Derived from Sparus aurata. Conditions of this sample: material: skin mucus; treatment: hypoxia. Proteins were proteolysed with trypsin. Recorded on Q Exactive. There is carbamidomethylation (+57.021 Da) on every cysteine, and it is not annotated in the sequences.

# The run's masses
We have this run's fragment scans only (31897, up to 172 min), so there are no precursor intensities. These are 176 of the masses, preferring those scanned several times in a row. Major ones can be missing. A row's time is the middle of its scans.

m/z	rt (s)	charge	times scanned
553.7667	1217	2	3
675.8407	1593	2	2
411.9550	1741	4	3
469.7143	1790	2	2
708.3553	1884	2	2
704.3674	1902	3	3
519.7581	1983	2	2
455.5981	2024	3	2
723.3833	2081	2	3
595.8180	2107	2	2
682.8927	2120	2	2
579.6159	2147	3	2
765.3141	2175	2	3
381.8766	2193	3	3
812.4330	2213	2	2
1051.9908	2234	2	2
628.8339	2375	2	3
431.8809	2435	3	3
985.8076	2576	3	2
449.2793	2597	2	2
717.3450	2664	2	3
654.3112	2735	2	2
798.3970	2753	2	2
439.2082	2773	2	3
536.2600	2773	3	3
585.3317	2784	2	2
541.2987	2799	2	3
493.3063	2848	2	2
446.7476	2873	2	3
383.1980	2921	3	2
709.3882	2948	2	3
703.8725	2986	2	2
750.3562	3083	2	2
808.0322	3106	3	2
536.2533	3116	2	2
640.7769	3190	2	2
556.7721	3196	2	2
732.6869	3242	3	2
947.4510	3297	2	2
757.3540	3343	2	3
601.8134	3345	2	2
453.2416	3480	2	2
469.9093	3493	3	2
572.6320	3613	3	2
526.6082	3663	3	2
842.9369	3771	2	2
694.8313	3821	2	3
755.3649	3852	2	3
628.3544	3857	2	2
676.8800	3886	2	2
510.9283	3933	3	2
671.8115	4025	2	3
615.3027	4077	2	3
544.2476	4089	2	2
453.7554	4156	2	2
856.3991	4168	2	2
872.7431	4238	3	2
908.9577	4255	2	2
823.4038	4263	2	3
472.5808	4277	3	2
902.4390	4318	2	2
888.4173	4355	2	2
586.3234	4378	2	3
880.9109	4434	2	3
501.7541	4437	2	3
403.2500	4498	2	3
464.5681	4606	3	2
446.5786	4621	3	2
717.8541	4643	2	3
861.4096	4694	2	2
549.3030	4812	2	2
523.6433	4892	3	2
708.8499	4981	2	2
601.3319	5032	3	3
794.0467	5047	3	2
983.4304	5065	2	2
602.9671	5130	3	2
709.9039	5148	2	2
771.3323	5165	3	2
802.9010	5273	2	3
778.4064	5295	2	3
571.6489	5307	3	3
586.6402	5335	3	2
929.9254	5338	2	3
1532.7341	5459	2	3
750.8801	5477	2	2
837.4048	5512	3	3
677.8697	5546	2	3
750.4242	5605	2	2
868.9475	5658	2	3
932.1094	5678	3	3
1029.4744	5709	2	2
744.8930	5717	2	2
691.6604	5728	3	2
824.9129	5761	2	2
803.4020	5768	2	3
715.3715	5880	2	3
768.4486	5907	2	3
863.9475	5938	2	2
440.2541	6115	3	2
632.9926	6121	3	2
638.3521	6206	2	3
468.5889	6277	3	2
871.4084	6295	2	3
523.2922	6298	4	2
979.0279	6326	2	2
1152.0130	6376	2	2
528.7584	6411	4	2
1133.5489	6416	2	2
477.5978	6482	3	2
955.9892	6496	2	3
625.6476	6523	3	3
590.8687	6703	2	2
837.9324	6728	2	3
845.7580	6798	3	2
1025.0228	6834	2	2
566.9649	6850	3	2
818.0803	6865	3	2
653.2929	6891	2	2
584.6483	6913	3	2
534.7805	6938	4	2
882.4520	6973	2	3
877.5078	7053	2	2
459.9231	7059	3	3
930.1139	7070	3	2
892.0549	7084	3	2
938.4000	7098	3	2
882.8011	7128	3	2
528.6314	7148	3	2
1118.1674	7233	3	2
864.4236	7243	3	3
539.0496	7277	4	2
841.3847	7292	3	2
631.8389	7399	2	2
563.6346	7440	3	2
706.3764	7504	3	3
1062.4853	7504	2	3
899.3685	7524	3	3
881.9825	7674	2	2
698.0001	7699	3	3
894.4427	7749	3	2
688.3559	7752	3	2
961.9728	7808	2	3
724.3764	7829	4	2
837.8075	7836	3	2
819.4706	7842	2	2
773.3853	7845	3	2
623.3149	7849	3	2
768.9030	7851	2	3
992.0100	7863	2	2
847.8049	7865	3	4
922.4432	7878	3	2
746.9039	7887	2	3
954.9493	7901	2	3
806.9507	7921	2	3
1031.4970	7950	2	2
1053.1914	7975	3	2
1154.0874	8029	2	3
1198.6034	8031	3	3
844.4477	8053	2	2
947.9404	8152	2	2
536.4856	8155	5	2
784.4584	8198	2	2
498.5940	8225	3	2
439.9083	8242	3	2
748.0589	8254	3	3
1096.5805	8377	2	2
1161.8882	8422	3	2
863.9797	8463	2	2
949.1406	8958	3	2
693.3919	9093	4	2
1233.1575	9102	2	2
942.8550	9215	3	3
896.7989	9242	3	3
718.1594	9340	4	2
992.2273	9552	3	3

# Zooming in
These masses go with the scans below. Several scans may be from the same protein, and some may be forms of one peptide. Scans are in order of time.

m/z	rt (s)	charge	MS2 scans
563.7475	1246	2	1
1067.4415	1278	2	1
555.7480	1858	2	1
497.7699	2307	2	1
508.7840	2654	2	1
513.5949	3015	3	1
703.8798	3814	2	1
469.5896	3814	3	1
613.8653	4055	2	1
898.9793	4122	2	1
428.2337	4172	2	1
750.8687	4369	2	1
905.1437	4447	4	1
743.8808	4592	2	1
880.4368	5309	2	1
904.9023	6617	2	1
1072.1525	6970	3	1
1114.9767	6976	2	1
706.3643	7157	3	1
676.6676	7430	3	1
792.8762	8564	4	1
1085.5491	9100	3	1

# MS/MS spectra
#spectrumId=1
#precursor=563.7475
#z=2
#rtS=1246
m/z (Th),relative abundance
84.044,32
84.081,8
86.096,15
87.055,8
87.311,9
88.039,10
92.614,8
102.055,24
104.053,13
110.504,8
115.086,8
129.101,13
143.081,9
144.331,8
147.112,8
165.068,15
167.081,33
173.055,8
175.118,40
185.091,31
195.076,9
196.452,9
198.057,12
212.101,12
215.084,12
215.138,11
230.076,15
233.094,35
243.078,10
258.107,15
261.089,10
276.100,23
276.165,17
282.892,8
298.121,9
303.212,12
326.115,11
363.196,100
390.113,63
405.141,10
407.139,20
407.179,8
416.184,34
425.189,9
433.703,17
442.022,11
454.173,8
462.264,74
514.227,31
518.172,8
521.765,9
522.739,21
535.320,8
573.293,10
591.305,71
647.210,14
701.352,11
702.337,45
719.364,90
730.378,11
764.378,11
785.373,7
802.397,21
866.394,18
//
Likeliest peptide: EMM[Oxidation]QEVSTR
ID confidence: 0.99
Matched peaks:
- immonium E-H2O, 84.044
- a1, 102.055
- immonium M, 104.053
- y1, 175.118
- a2, 233.094
- b2-H2O, 243.078
- internal QE, 258.107
- b2, 261.089
- internal M[Oxidation]Q, 276.100
- y2, 276.165
- y3, 363.196
- b3-H2O, 390.113
- internal M[Oxidation]QE, 405.141
- internal MM[Oxidation]Q, 407.139
- y7-NH3(2+), 425.189
- y7(2+), 433.703
- y4, 462.264
- b4-H2O, 518.172
- y5-H2O, 573.293
- y5, 591.305
- b5-H2O, 647.210
- y6-H2O, 701.352
- y6-NH3, 702.337
- y6, 719.364
- y7-CH4SO, 802.397
- y7, 866.394

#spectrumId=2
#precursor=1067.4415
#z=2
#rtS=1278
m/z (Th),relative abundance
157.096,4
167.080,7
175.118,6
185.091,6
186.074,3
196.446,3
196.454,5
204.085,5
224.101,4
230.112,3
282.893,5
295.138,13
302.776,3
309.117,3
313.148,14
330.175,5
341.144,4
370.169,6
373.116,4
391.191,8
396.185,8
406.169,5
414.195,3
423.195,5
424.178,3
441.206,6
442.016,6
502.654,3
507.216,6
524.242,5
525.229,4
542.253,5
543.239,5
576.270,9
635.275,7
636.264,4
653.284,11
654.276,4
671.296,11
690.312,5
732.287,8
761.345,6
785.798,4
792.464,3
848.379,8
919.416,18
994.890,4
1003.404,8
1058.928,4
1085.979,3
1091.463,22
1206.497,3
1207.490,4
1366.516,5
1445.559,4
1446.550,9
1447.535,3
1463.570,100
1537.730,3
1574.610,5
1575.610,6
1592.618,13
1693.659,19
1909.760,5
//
Likeliest peptide: AGPSQTEPCDGDASANGQSER
ID confidence: 0.99
Matched peaks:
- internal PS-CO, 157.096
- internal PS-H2O, 167.080
- y1, 175.118
- internal PS, 185.091
- internal QT, 230.112
- b4-H2O, 295.138
- b4, 313.148
- internal GPSQ, 370.169
- internal PCD, 373.116
- y3, 391.191
- internal PSQT, 414.195
- b5-H2O, 423.195
- b5-NH3, 424.178
- b5, 441.206
- b6-H2O, 524.242
- b6-NH3, 525.229
- b6, 542.253
- internal PSQTE, 543.239
- y5, 576.270
- b7-H2O, 653.284
- b7, 671.296
- y6, 690.312
- y14(2+), 732.287
- y7, 761.345
- y8, 848.379
- y9, 919.416
- y19-NH3(2+), 994.890
- y19(2+), 1003.404
- prec-NH3(2+), 1058.928
- y11, 1091.463
- y12, 1206.497
- y12 iso1, 1207.490
- y13, 1366.516
- y14-H2O, 1445.559
- y14-NH3, 1446.550
- y14, 1463.570
- y15-H2O, 1574.610
- y15-H2O iso1, 1575.610
- y15, 1592.618
- y16, 1693.659

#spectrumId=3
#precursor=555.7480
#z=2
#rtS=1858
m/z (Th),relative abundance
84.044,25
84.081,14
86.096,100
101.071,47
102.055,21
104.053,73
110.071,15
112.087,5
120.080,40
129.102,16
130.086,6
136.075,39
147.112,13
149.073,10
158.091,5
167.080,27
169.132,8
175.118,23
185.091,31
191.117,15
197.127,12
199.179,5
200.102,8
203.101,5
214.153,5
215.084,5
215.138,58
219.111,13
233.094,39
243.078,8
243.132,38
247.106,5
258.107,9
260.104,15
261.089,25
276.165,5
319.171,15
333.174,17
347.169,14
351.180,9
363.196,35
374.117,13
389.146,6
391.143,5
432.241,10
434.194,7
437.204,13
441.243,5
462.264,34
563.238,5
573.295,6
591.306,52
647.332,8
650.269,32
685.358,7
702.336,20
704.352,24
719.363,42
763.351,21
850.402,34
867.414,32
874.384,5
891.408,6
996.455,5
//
Against scan 1, the neutral mass is about 16.00 Da lighter. Shared peaks include that scan's b2, y1, y2, y3, y4, y5 and y6. Shifted by that mass: that scan's y7 to 850.402.
Likeliest peptide: EMMQEVSTR
ID confidence: 0.99
Matched peaks:
- immonium E-H2O, 84.044
- immonium Q, 101.071
- a1, 102.055
- immonium M, 104.053
- immonium R-NH3, 112.087
- y1-NH3, 158.091
- y1, 175.118
- a2, 233.094
- b2-H2O, 243.078
- b2, 261.089
- y2, 276.165
- y6-H2O(2+), 351.180
- y3, 363.196
- b3-H2O, 374.117
- internal MQE, 389.146
- internal MMQ, 391.143
- y4, 462.264
- y5-H2O, 573.295
- y5, 591.306
- y6-NH3, 702.336
- y6, 719.363
- y7, 850.402

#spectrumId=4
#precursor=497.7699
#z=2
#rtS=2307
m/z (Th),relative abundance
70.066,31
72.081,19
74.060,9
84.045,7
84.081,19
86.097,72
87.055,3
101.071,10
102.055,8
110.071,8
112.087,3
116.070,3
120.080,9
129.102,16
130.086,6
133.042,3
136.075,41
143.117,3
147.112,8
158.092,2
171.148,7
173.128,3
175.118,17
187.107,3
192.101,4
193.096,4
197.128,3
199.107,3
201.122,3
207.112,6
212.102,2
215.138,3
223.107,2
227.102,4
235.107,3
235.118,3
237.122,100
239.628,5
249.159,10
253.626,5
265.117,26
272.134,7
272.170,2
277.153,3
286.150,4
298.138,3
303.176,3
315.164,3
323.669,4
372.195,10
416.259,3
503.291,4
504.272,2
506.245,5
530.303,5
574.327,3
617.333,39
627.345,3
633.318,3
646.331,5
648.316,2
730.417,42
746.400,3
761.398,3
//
Likeliest peptide: TYISNLQR
ID confidence: 0.99
Matched peaks:
- a1, 74.060
- immonium Q-NH3, 84.045
- immonium L/I, 86.097
- immonium N, 87.055
- immonium Q, 101.071
- immonium R-NH3, 112.087
- immonium Y, 136.075
- y1-NH3, 158.092
- internal IS-CO, 173.128
- y1, 175.118
- internal IS, 201.122
- a2, 237.122
- internal YI-CO, 249.159
- b2, 265.117
- internal YI, 277.153
- y2-NH3, 286.150
- y2, 303.176
- internal ISN, 315.164
- y3, 416.259
- y4, 530.303
- y5, 617.333
- y6, 730.417

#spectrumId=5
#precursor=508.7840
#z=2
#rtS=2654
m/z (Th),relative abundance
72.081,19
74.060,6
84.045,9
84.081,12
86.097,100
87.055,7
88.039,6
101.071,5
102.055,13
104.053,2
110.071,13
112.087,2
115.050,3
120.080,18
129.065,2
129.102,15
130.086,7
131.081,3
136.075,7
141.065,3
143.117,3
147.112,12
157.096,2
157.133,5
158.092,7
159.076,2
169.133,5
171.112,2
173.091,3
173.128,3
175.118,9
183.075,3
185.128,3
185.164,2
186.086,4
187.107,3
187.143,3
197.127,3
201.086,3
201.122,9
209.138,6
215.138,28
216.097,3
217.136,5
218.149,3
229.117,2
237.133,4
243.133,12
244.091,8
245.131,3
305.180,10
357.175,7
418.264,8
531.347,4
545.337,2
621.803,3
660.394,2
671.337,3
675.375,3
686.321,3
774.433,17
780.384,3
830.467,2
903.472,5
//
Likeliest peptide: LENEILSAK
ID confidence: 0.99
Matched peaks:
- immonium E-H2O, 84.045
- immonium K-NH3, 84.081
- immonium L/I, 86.097
- immonium N, 87.055
- immonium E, 102.055
- y1-H2O, 129.102
- y1-NH3, 130.086
- internal SA-CO, 131.081
- internal SA-H2O, 141.065
- y1, 147.112
- internal SA, 159.076
- y2-NH3, 201.122
- a2, 215.138
- internal EN-CO, 216.097
- y2, 218.149
- b2, 243.133
- internal EN, 244.091
- y3, 305.180
- b3, 357.175
- y4, 418.264
- y5, 531.347
- y6, 660.394
- y7, 774.433
- y8, 903.472

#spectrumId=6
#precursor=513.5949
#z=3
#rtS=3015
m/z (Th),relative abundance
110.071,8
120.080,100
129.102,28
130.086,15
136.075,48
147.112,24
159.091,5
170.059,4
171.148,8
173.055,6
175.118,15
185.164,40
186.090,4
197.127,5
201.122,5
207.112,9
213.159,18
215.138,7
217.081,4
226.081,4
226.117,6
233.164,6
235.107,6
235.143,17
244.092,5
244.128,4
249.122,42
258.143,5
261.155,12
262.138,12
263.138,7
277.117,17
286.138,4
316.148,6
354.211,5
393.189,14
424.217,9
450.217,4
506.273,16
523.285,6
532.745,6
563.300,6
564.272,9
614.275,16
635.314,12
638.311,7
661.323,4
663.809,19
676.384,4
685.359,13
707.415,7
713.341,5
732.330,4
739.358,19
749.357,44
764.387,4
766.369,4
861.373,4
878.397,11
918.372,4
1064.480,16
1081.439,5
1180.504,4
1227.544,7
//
Likeliest peptide: IVVYSLDRSDEDK
ID confidence: 0.99
Matched peaks:
- y1-H2O, 129.102
- y1-NH3, 130.086
- immonium Y, 136.075
- y1, 147.112
- a2, 185.164
- b2, 213.159
- y2-H2O, 244.128
- y2, 262.138
- internal SLD, 316.148
- y9(2+), 532.745
- y10(2+), 614.275
- y11(2+), 663.809
- y12(2+), 713.341
- y9, 1064.480
- y10, 1227.544
Probably mixed in: DGLTDVYNK (2+, m/z 512.75): b2 173.055, y2 261.155, b3 286.138, y3 424.217, y4 523.285, y5 638.311, y6 739.358

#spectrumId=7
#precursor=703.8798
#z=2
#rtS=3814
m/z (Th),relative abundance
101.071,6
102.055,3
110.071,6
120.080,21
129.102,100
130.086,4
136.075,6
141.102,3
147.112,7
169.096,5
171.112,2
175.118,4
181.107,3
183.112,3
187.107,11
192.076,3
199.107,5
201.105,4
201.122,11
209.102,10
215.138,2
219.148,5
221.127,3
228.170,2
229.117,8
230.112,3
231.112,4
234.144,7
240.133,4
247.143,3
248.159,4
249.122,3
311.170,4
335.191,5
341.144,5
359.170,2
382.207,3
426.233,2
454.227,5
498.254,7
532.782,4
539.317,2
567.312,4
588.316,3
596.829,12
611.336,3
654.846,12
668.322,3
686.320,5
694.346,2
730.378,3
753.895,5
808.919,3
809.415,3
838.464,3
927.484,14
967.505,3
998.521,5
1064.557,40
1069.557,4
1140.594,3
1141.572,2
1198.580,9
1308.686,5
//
Likeliest peptide: DVKPENLLYSTK
ID confidence: 0.99
Matched peaks:
- immonium E, 102.055
- y1-H2O, 129.102
- y1-NH3, 130.086
- immonium Y, 136.075
- y1, 147.112
- a2, 187.107
- y2, 248.159
- y3, 335.191
- internal PEN, 341.144
- internal PENL, 454.227
- y4, 498.254
- y9(2+), 532.782
- internal PENLL, 567.312
- y10-NH3(2+), 588.316
- y10(2+), 596.829
- y5, 611.336
- internal PENLLY, 730.378
- y7, 838.464
- y8, 967.505
- y9, 1064.557
Probably mixed in: EVFTQPTPAAAAPPRDLDSK (3+, m/z 704.37): b2 229.117, y2 234.144, y8 927.484, y9 998.521, y10 1069.557, y11 1140.594, y13 1308.686

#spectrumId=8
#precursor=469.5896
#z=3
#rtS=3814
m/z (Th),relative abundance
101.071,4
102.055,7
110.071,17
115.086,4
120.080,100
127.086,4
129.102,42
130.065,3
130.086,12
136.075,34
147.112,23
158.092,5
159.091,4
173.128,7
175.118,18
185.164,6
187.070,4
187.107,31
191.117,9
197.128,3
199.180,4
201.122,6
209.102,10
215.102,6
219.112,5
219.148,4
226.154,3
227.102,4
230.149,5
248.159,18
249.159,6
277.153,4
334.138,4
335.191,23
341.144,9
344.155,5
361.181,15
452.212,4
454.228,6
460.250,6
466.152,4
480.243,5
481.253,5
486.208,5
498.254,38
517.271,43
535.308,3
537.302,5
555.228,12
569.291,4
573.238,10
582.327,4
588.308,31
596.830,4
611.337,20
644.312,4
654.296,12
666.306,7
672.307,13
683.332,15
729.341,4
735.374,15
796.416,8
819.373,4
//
Same neutral mass as scan 7, in a different charge state and at about the same time. The peaks in common include scan 7's y1, y2, y3, y4, y5 and y10(2+).
Likeliest peptide: DVKPENLLYSTK
ID confidence: 0.99
Matched peaks:
- immonium E, 102.055
- y1-H2O, 129.102
- y1-NH3, 130.086
- immonium Y, 136.075
- y1, 147.112
- a2, 187.107
- b2, 215.102
- y2-H2O, 230.149
- y2, 248.159
- y3, 335.191
- internal PEN, 341.144
- internal PENL, 454.228
- y4-H2O, 480.243
- y4, 498.254
- b5, 569.291
- y10(2+), 596.830
- y5, 611.337
- b6-NH3, 666.306
- b6, 683.332
- b7, 796.416

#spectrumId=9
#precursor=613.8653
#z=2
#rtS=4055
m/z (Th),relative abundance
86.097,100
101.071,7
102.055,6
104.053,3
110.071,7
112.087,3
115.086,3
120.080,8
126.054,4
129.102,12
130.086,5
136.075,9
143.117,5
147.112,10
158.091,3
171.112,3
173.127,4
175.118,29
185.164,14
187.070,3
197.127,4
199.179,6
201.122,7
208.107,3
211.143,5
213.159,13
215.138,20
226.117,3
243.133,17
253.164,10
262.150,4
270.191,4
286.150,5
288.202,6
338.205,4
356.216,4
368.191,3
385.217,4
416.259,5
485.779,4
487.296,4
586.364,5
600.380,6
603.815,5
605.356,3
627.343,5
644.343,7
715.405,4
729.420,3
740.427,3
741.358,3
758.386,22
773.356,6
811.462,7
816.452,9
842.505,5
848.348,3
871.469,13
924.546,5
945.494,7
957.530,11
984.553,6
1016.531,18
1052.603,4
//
Likeliest peptide: IRDLELALQR
ID confidence: 0.99
Matched peaks:
- immonium L/I, 86.097
- immonium Q, 101.071
- immonium E, 102.055
- immonium R-NH3, 112.087
- y1-NH3, 158.091
- y1, 175.118
- internal LE-CO, 215.138
- internal LE, 243.133
- b2-NH3, 253.164
- b2, 270.191
- y2-NH3, 286.150
- internal LEL-H2O, 338.205
- internal LEL, 356.216
- b3-NH3, 368.191
- b3, 385.217
- y3, 416.259
- y4, 487.296
- y5, 600.380
- b5, 627.343
- y6, 729.420
- b6, 740.427
- b7, 811.462
- y7, 842.505
- b8, 924.546
- y8, 957.530
- b9, 1052.603
Probably mixed in: VLAETEGILQR (2+, m/z 614.85): b2 213.159, y5 586.364, y6 715.405, y7 816.452, y8 945.494, y9 1016.531

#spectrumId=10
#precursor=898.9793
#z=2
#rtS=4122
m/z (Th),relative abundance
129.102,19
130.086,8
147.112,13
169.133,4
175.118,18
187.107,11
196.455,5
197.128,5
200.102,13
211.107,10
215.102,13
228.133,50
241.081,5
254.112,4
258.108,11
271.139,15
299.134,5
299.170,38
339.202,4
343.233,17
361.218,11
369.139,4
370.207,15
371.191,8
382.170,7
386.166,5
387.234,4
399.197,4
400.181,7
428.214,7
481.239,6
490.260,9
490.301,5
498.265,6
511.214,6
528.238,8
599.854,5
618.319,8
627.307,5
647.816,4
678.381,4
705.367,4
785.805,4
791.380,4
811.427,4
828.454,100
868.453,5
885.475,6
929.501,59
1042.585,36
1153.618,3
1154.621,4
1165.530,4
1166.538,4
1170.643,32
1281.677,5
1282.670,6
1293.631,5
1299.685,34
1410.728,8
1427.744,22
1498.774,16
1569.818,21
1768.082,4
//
Likeliest peptide: VQAAQEQLTPLQESVR
ID confidence: 0.99
Matched peaks:
- y1, 175.118
- internal SV, 187.107
- internal QA, 200.102
- b2-NH3, 211.107
- b2, 228.133
- internal QE, 258.108
- internal QAA, 271.139
- b3, 299.170
- internal PLQ, 339.202
- y3, 361.218
- b4, 370.207
- internal QEQ, 386.166
- internal QAAQ, 399.197
- internal AAQE, 400.181
- b5-NH3, 481.239
- y4, 490.260
- b5, 498.265
- y5, 618.319
- b6, 627.307
- y12-H2O(2+), 705.367
- y7-NH3, 811.427
- y7, 828.454
- b8, 868.453
- y8, 929.501
- y9, 1042.585
- y10-NH3, 1153.618
- y10-NH3 iso1, 1154.621
- y10, 1170.643
- y11-H2O, 1281.677
- y11-H2O iso1, 1282.670
- y11, 1299.685
- y12-NH3, 1410.728
- y12, 1427.744
- y13, 1498.774
- y14, 1569.818
Probably mixed in: DVVGMKQDEDTSFPVK (2+, m/z 897.93): y1 147.112, b2 215.102, y3 343.233, b4 371.191, y4 490.301, y6 678.381, y10 1165.530, y11 1293.631

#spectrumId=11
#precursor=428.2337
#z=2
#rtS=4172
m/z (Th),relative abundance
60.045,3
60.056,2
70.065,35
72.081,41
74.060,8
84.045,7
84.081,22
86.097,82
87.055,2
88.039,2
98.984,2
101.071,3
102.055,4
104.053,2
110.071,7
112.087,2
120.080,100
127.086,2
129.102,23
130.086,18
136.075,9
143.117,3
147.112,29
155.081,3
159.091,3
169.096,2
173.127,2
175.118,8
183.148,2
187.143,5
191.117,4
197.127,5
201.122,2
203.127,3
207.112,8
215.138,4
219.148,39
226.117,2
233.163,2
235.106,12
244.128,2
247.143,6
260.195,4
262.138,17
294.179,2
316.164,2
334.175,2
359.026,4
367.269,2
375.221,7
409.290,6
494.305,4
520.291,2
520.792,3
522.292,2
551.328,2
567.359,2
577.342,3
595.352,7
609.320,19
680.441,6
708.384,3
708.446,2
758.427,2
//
Likeliest peptide: FVSFIDK
ID confidence: 0.99
Matched peaks:
- immonium S, 60.045
- immonium V, 72.081
- immonium K-NH3, 84.081
- immonium L/I, 86.097
- immonium D, 88.039
- immonium F, 120.080
- y1-H2O, 129.102
- y1-NH3, 130.086
- y1, 147.112
- internal SF-CO, 207.112
- a2, 219.148
- internal SF, 235.106
- y2-H2O, 244.128
- b2, 247.143
- y2, 262.138
- b3-H2O, 316.164
- b3, 334.175
- y3, 375.221
- y4, 522.292
- y5, 609.320
- y6, 708.384

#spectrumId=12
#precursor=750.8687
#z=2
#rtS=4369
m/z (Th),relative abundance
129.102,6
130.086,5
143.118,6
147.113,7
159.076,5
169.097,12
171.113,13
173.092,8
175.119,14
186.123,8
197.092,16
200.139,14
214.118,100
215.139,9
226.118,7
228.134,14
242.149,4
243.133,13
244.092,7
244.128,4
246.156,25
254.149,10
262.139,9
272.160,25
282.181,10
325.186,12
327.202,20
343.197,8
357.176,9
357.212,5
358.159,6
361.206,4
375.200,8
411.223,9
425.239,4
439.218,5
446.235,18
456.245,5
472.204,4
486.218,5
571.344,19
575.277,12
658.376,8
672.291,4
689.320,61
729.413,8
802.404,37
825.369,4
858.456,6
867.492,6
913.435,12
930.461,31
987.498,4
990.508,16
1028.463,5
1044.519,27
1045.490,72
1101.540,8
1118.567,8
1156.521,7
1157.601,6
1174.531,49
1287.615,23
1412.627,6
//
Likeliest peptide: VNLEDQINEAEAR
ID confidence: 0.99
Matched peaks:
- y1, 175.119
- a2, 186.123
- b2-NH3, 197.092
- internal NL-CO, 200.139
- b2, 214.118
- internal LE-CO, 215.139
- internal NL, 228.134
- internal QI, 242.149
- internal LE, 243.133
- internal DQ, 244.092
- y2, 246.156
- b3, 327.202
- internal NLE, 357.176
- internal LED, 358.159
- y3, 375.200
- b4-NH3, 439.218
- y4, 446.235
- b4, 456.245
- internal NLED, 472.204
- internal LEDQ, 486.218
- y5, 575.277
- y6-NH3, 672.291
- y6, 689.320
- y7, 802.404
- y8-NH3, 913.435
- y8, 930.461
- y9-NH3, 1028.463
- y9, 1045.490
- y10-H2O, 1156.521
- y10, 1174.531
- y11, 1287.615
Probably mixed in: VATALGEEASPLVDK (2+, m/z 750.40): y1 147.113, b2 171.113, y2 262.139, b3 272.160, b4 343.197, y3 361.206, y5 571.344, y6 658.376, y7 729.413, y8 858.456, y9 987.498, y10 1044.519, y11 1157.601

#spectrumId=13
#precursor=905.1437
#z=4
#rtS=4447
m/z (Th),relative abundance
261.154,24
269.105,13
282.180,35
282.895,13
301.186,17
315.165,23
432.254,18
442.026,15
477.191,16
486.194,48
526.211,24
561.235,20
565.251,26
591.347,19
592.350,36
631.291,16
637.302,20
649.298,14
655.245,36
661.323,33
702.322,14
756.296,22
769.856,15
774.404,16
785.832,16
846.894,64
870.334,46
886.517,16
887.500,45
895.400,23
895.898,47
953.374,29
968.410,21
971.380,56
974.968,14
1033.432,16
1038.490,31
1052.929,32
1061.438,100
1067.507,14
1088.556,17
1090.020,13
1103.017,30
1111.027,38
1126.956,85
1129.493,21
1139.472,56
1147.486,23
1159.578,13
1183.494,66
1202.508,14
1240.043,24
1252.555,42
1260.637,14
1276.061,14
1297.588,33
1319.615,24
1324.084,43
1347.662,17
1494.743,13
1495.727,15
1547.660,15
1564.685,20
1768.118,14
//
Likeliest peptide: HMEAGETNTPAIIMGEENEEDTDNSQLNDREK
ID confidence: 0.90
Matched peaks:
- b2, 269.105
- internal PAI, 282.180
- y3, 432.254
- b9-H2O(2+), 477.191
- b9(2+), 486.194
- b5, 526.211
- b11-H2O(2+), 561.235
- b6, 655.245
- y5, 661.323
- b7, 756.296
- y6, 774.404
- b8, 870.334
- b9-H2O, 953.374
- y16(2+), 968.410
- b9, 971.380
- y18-NH3(2+), 1052.929
- y18(2+), 1061.438
- y19(2+), 1126.956
- b11, 1139.472
- y20(2+), 1183.494
- y21(2+), 1240.043
- b12, 1252.555
- y11, 1319.615
- y23(2+), 1324.084

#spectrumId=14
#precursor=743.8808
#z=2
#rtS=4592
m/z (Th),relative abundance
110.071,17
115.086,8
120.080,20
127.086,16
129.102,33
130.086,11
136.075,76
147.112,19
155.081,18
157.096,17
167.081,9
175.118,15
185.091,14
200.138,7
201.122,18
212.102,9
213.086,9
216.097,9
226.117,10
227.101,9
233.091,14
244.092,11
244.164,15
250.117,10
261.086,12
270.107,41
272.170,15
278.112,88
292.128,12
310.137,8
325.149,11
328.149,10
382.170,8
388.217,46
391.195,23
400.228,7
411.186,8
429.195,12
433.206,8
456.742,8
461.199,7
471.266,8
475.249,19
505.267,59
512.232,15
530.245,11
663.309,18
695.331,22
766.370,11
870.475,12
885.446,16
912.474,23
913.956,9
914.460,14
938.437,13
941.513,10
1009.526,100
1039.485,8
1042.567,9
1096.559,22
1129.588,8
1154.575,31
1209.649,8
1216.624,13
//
Likeliest peptide: YNLSPPQLSGDAPK
ID confidence: 0.90
Matched peaks:
- y1-H2O, 129.102
- y1-NH3, 130.086
- immonium Y, 136.075
- y1, 147.112
- internal SP-CO, 157.096
- internal SP-H2O, 167.081
- internal SP, 185.091
- internal LS, 201.122
- internal PQ, 226.117
- internal GDA, 244.092
- y2, 244.164
- a2, 250.117
- b2-NH3, 261.086
- b2, 278.112
- b3, 391.195
- y9(2+), 456.742
- b4-NH3, 461.199
- y10(2+), 505.267
- y9, 912.474
- y10, 1009.526
- y11, 1096.559
- y12, 1209.649

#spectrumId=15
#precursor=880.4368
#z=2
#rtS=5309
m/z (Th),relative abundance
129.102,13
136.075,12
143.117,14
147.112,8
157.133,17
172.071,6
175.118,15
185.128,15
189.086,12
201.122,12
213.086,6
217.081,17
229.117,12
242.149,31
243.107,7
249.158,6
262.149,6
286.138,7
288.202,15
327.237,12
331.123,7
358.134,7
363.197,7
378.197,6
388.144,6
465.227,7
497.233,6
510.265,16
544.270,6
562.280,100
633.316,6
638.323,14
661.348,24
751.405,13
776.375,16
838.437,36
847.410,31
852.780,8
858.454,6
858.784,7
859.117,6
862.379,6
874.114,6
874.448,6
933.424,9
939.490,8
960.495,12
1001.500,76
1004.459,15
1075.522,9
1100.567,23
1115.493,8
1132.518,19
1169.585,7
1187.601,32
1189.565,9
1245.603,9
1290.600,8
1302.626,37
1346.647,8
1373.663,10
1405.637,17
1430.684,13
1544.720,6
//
Likeliest peptide: ALGIDTNDIADVPSGSSK
ID confidence: 0.99
Matched peaks:
- y1-H2O, 129.102
- y1, 147.112
- a2, 157.133
- b2, 185.128
- b3, 242.149
- internal GID, 286.138
- internal DTN, 331.123
- y4, 378.197
- y5, 465.227
- y6-H2O, 544.270
- y6, 562.280
- y7, 661.348
- y8, 776.375
- y9, 847.410
- y10, 960.495
- y11, 1075.522
- y12, 1189.565
- y13, 1290.600
- y14, 1405.637

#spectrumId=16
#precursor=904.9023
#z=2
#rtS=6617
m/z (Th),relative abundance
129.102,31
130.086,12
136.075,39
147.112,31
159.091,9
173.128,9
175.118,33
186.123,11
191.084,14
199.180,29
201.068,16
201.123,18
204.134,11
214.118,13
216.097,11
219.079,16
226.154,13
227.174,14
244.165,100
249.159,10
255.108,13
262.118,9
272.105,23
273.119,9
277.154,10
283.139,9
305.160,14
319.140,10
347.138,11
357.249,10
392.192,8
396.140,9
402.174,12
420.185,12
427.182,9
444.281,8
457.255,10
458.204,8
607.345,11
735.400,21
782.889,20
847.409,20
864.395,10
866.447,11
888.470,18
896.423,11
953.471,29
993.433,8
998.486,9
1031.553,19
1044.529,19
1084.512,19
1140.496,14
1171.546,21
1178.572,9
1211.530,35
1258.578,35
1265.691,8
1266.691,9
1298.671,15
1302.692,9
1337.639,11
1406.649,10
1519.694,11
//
Likeliest peptide: MSAGGFSSMSMGAYSIPK
ID confidence: 0.99
Matched peaks:
- y1-H2O, 129.102
- y1-NH3, 130.086
- immonium Y, 136.075
- y1, 147.112
- internal SI-CO, 173.128
- a2, 191.084
- b2-H2O, 201.068
- internal SI, 201.123
- internal SAG, 216.097
- b2, 219.079
- y2-H2O, 226.154
- y2, 244.165
- a3, 262.118
- b3-H2O, 272.105
- internal SAGG, 273.119
- a4, 319.140
- b4, 347.138
- y3, 357.249
- y4, 444.281
- y5, 607.345
- y7, 735.400
- y8, 866.447
- y9, 953.471
- y10, 1084.512
- y11, 1171.546
- y12, 1258.578
- y15, 1519.694

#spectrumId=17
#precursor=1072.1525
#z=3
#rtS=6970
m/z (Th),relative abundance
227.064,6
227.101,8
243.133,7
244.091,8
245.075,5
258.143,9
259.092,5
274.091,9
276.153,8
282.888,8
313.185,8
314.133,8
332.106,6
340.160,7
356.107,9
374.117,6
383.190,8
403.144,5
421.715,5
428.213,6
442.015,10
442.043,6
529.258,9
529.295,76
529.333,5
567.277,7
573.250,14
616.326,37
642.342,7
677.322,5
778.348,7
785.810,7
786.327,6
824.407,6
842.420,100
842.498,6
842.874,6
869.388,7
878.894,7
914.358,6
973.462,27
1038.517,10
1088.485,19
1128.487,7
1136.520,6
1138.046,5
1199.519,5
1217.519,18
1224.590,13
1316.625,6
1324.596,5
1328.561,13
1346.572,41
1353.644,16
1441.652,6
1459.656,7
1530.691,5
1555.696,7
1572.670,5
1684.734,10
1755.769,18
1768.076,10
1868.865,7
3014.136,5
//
Likeliest peptide: ALQDTISTHAWESDEAIEEDMPESPGVEK
ID confidence: 0.99
Matched peaks:
- internal DE-H2O, 227.064
- internal PE, 227.101
- internal IE, 243.133
- internal QD, 244.091
- internal DE, 245.075
- y2-H2O, 258.143
- internal EE, 259.092
- y2, 276.153
- b3, 313.185
- internal PES, 314.133
- internal ESD, 332.106
- internal EED-H2O, 356.107
- internal EED, 374.117
- internal PGVE, 383.190
- internal SDEA, 403.144
- y8(2+), 421.715
- b4, 428.213
- b5, 529.258
- y5, 529.295
- internal PESPGV, 567.277
- y6, 616.326
- b6, 642.342
- b12(2+), 677.322
- b14(2+), 778.348
- y8-H2O, 824.407
- y8, 842.420
- b15(2+), 842.874
- b16-H2O(2+), 869.388
- y9, 973.462
- b10, 1038.517
- y10, 1088.485
- y11-H2O, 1199.519
- y11, 1217.519
- b11, 1224.590
- y12-H2O, 1328.561
- y12, 1346.572
- b12, 1353.644
- y13-H2O, 1441.652
- y13, 1459.656
- y14, 1530.691
- b14, 1555.696
- b15, 1684.734
- b16, 1755.769
- b17, 1868.865

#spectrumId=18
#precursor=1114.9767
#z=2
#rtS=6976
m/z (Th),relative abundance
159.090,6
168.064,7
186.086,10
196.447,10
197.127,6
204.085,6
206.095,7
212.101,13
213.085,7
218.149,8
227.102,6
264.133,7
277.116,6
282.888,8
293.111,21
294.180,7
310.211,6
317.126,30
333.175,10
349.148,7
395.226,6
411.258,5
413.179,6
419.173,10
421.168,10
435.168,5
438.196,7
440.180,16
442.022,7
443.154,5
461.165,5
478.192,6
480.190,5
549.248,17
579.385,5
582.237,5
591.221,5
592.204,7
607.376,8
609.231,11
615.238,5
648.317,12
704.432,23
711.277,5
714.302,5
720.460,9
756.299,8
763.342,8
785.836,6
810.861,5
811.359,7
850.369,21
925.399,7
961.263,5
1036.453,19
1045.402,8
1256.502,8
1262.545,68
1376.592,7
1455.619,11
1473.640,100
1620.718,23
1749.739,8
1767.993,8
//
Likeliest peptide: MGQYEFPNPEWSDVSEDAK
ID confidence: 0.99
Matched peaks:
- immonium W, 159.090
- internal GQ, 186.086
- internal PN, 212.101
- y2, 218.149
- internal PE, 227.102
- internal EF, 277.116
- internal YE, 293.111
- b3, 317.126
- y3, 333.175
- internal GQY, 349.148
- internal PEW, 413.179
- internal QYE, 421.168
- internal PNPE, 438.196
- internal YEF, 440.180
- internal GQYE, 478.192
- b4, 480.190
- y5, 549.248
- b5-H2O, 591.221
- b5-NH3, 592.204
- b5, 609.231
- internal PEWSD, 615.238
- y6, 648.317
- internal PEWSDV, 714.302
- b6, 756.299
- y7, 763.342
- y14(2+), 810.861
- y14(2+) iso1, 811.359
- y8, 850.369
- y9, 1036.453
- y11, 1262.545
- y12, 1376.592
- y13-H2O, 1455.619
- y13, 1473.640
- y14, 1620.718
- y15, 1749.739

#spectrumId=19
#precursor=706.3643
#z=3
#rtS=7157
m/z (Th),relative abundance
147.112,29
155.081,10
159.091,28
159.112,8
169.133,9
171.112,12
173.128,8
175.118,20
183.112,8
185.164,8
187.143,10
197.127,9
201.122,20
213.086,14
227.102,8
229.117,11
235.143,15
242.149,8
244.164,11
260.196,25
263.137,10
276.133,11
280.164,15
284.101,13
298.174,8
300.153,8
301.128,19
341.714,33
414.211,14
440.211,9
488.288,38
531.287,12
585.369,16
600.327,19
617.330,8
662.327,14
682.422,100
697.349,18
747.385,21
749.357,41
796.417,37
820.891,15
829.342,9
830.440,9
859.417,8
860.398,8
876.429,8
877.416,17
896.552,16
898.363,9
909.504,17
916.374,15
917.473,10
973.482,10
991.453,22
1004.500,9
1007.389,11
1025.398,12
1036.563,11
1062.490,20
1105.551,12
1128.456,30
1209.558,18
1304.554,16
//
Likeliest peptide: WNLLQGQTATSSNVEPMLK
ID confidence: 0.99
Matched peaks:
- y1, 147.112
- immonium W, 159.091
- y2, 260.196
- b2-NH3, 284.101
- b2, 301.128
- b3, 414.211
- internal NVEP, 440.211
- y4, 488.288
- y5, 617.330
- y7, 830.440
- y8, 917.473
- y9, 1004.500
- y10, 1105.551

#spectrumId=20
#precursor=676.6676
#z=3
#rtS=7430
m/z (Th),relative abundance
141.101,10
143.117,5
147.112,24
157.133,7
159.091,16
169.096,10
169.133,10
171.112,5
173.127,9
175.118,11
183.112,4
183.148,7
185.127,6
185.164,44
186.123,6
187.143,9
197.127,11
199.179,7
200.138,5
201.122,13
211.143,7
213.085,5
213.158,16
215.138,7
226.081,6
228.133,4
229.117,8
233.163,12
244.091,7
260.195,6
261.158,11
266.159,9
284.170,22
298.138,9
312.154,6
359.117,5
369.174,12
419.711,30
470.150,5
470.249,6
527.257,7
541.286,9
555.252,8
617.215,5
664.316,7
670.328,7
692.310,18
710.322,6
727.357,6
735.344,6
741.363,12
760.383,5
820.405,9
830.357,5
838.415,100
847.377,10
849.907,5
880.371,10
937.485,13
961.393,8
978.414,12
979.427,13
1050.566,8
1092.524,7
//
Likeliest peptide: LVENEDFMLVPAEAWHK
ID confidence: 0.99
Matched peaks:
- internal PA-CO, 141.101
- y1, 147.112
- immonium W, 159.091
- internal PA, 169.096
- internal VP-CO, 169.133
- a2, 185.164
- internal VP, 197.127
- internal VE-CO, 201.122
- b2, 213.158
- internal EN-H2O, 226.081
- internal VE, 229.117
- internal EN, 244.091
- y2-H2O, 266.159
- y2, 284.170
- internal PAE, 298.138
- internal NED, 359.117
- internal PAEA, 369.174
- y7(2+), 419.711
- y3, 470.249
- y4, 541.286
- internal PAEAW, 555.252
- y5, 670.328
- internal PAEAWH, 692.310
- y6, 741.363
- y7-H2O, 820.405
- b7-NH3, 830.357
- y7, 838.415
- b7, 847.377
- y8, 937.485
- b8-NH3, 961.393
- b8, 978.414
- y9, 1050.566

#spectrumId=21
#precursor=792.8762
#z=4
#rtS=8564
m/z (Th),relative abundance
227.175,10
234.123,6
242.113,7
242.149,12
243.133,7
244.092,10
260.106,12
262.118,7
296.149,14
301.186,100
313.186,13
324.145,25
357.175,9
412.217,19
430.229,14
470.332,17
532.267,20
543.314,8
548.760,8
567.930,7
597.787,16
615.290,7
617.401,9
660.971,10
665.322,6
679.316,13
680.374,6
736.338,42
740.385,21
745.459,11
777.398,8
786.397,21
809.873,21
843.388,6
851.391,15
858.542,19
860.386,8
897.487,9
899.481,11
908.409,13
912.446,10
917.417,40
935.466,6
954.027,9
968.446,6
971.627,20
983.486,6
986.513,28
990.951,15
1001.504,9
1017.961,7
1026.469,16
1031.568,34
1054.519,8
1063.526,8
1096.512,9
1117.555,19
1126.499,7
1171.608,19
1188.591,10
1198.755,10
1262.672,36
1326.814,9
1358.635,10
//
Likeliest peptide: IDSRPAHSAQMYNFTNFAMSLNELEPGK
ID confidence: 0.99
Matched peaks:
- internal NF-CO, 234.123
- internal EL, 243.133
- internal NE, 244.092
- internal QM, 260.106
- internal NF, 262.118
- y3, 301.186
- internal LNE, 357.175
- y4-H2O, 412.217
- y4, 430.229
- b10(2+), 532.267
- y5, 543.314
- b11(2+), 597.787
- b17(3+), 660.971
- b12(2+), 679.316
- b13(2+), 736.338
- b7, 777.398
- y7, 786.397
- b14(2+), 809.873
- b15-H2O(2+), 851.391
- y8, 899.481
- b16-H2O(2+), 908.409
- b16(2+), 917.417
- b9, 935.466
- y9, 986.513
- b17(2+), 990.951
- b18-NH3(2+), 1017.961
- b18(2+), 1026.469
- b10, 1063.526
- y10, 1117.555
- b20-H2O(2+), 1126.499
- y11, 1188.591

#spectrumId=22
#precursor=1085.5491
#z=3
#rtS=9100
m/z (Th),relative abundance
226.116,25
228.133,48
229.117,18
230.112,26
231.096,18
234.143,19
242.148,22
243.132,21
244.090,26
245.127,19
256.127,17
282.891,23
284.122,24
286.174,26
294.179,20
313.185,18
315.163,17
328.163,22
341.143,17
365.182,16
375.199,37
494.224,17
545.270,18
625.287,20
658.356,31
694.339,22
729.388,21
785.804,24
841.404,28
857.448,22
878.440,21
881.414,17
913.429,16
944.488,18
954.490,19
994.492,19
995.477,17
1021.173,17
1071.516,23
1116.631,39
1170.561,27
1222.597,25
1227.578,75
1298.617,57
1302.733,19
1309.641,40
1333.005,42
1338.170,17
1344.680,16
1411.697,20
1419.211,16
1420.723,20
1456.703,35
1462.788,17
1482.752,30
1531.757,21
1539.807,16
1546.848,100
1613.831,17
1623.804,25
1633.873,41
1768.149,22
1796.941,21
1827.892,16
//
Likeliest peptide: TAIAMGIAQSLGPDTPFTALAGSEIFSLEMSK
ID confidence: 0.99
Matched peaks:
- y2, 234.143
- internal GIA, 242.148
- b3, 286.174
- internal IAQ, 313.185
- y3, 365.182
- y4, 494.224
- b6, 545.270
- b7, 658.356
- y6, 694.339
- b8, 729.388
- y7, 841.404
- b9, 857.448
- b10, 944.488
- y8, 954.490
- y10, 1170.561
- y11, 1227.578
- y12, 1298.617
- b14-NH3, 1309.641
- y13, 1411.697
- y14, 1482.752
- y17, 1827.892

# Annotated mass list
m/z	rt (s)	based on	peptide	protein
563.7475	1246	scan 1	EMM[Oxidation]QEVSTR	Interferon-induced protein 44-like (A0A671V4W5)
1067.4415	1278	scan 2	AGPSQTEPCDGDASANGQSER	USP11
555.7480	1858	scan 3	EMMQEVSTR	Interferon-induced protein 44-like (A0A671V4W5)
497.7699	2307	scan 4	TYISNLQR	Intermediate filament protein ON3-like (A0A671YCQ4)
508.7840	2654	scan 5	LENEILSAK	Intermediate filament protein ON3-like (A0A671YCQ4)
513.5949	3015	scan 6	IVVYSLDRSDEDK	EIF4G2
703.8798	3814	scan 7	DVKPENLLYSTK	MAPKAPK2
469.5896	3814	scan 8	DVKPENLLYSTK	MAPKAPK2
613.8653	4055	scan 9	IRDLELALQR	Intermediate filament protein ON3-like (A0A671YCQ4)
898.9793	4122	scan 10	VQAAQEQLTPLQESVR	EPS15
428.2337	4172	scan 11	FVSFIDK	Intermediate filament protein ON3-like (A0A671YCQ4)
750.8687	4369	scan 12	VNLEDQINEAEAR	Intermediate filament protein ON3-like (A0A671YCQ4)
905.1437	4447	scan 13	HMEAGETNTPAIIMGEENEEDTDNSQLNDREK	PLCB4
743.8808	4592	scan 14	YNLSPPQLSGDAPK	Rho GTPase activating protein 12a (A0A671X3X5)
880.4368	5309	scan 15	ALGIDTNDIADVPSGSSK	PLCB4
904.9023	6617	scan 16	MSAGGFSSMSMGAYSIPK	Intermediate filament protein ON3-like (A0A671YCQ4)
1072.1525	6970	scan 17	ALQDTISTHAWESDEAIEEDMPESPGVEK	Rho GTPase activating protein 12a (A0A671X3X5)
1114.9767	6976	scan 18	MGQYEFPNPEWSDVSEDAK	MAPKAPK2
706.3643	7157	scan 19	WNLLQGQTATSSNVEPMLK	Intermediate filament protein ON3-like (A0A671YCQ4)
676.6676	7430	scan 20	LVENEDFMLVPAEAWHK	USP11
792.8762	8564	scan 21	IDSRPAHSAQMYNFTNFAMSLNELEPGK	OSBPL2
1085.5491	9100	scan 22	TAIAMGIAQSLGPDTPFTALAGSEIFSLEMSK	RUVBL2

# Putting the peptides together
- Scans 2 and 20: 2 peptides of ubiquitinyl hydrolase 1 (USP11, A0A671YX24). These scans cover residues 84-100 and 620-640 of its 922 residues.
- Scans 4, 5, 9, 11, 12, 16 and 19: 7 peptides of Intermediate filament protein ON3-like (LOC115585627, A0A671YCQ4). These scans cover residues 15-32, 82-88, 103-129, 297-305, 309-321 and 333-342 of its 424 residues.
- Scans 7, 8 and 18: 2 peptides of non-specific serine/threonine protein kinase (MAPKAPK2, A0A671UNR9). These scans cover residues 173-184 and 268-286 of its 389 residues.
- Scans 13 and 15: 2 peptides of 1-phosphatidylinositol 4,5-bisphosphate phosphodiesterase (PLCB4, A0A671TWL8). These scans cover residues 480-511 and 908-925 of its 1277 residues.
- Scans 14 and 17: 2 peptides of Rho GTPase activating protein 12a (LOC115573374, A0A671X3X5). These scans cover residues 420-433 and 615-643 of its 892 residues.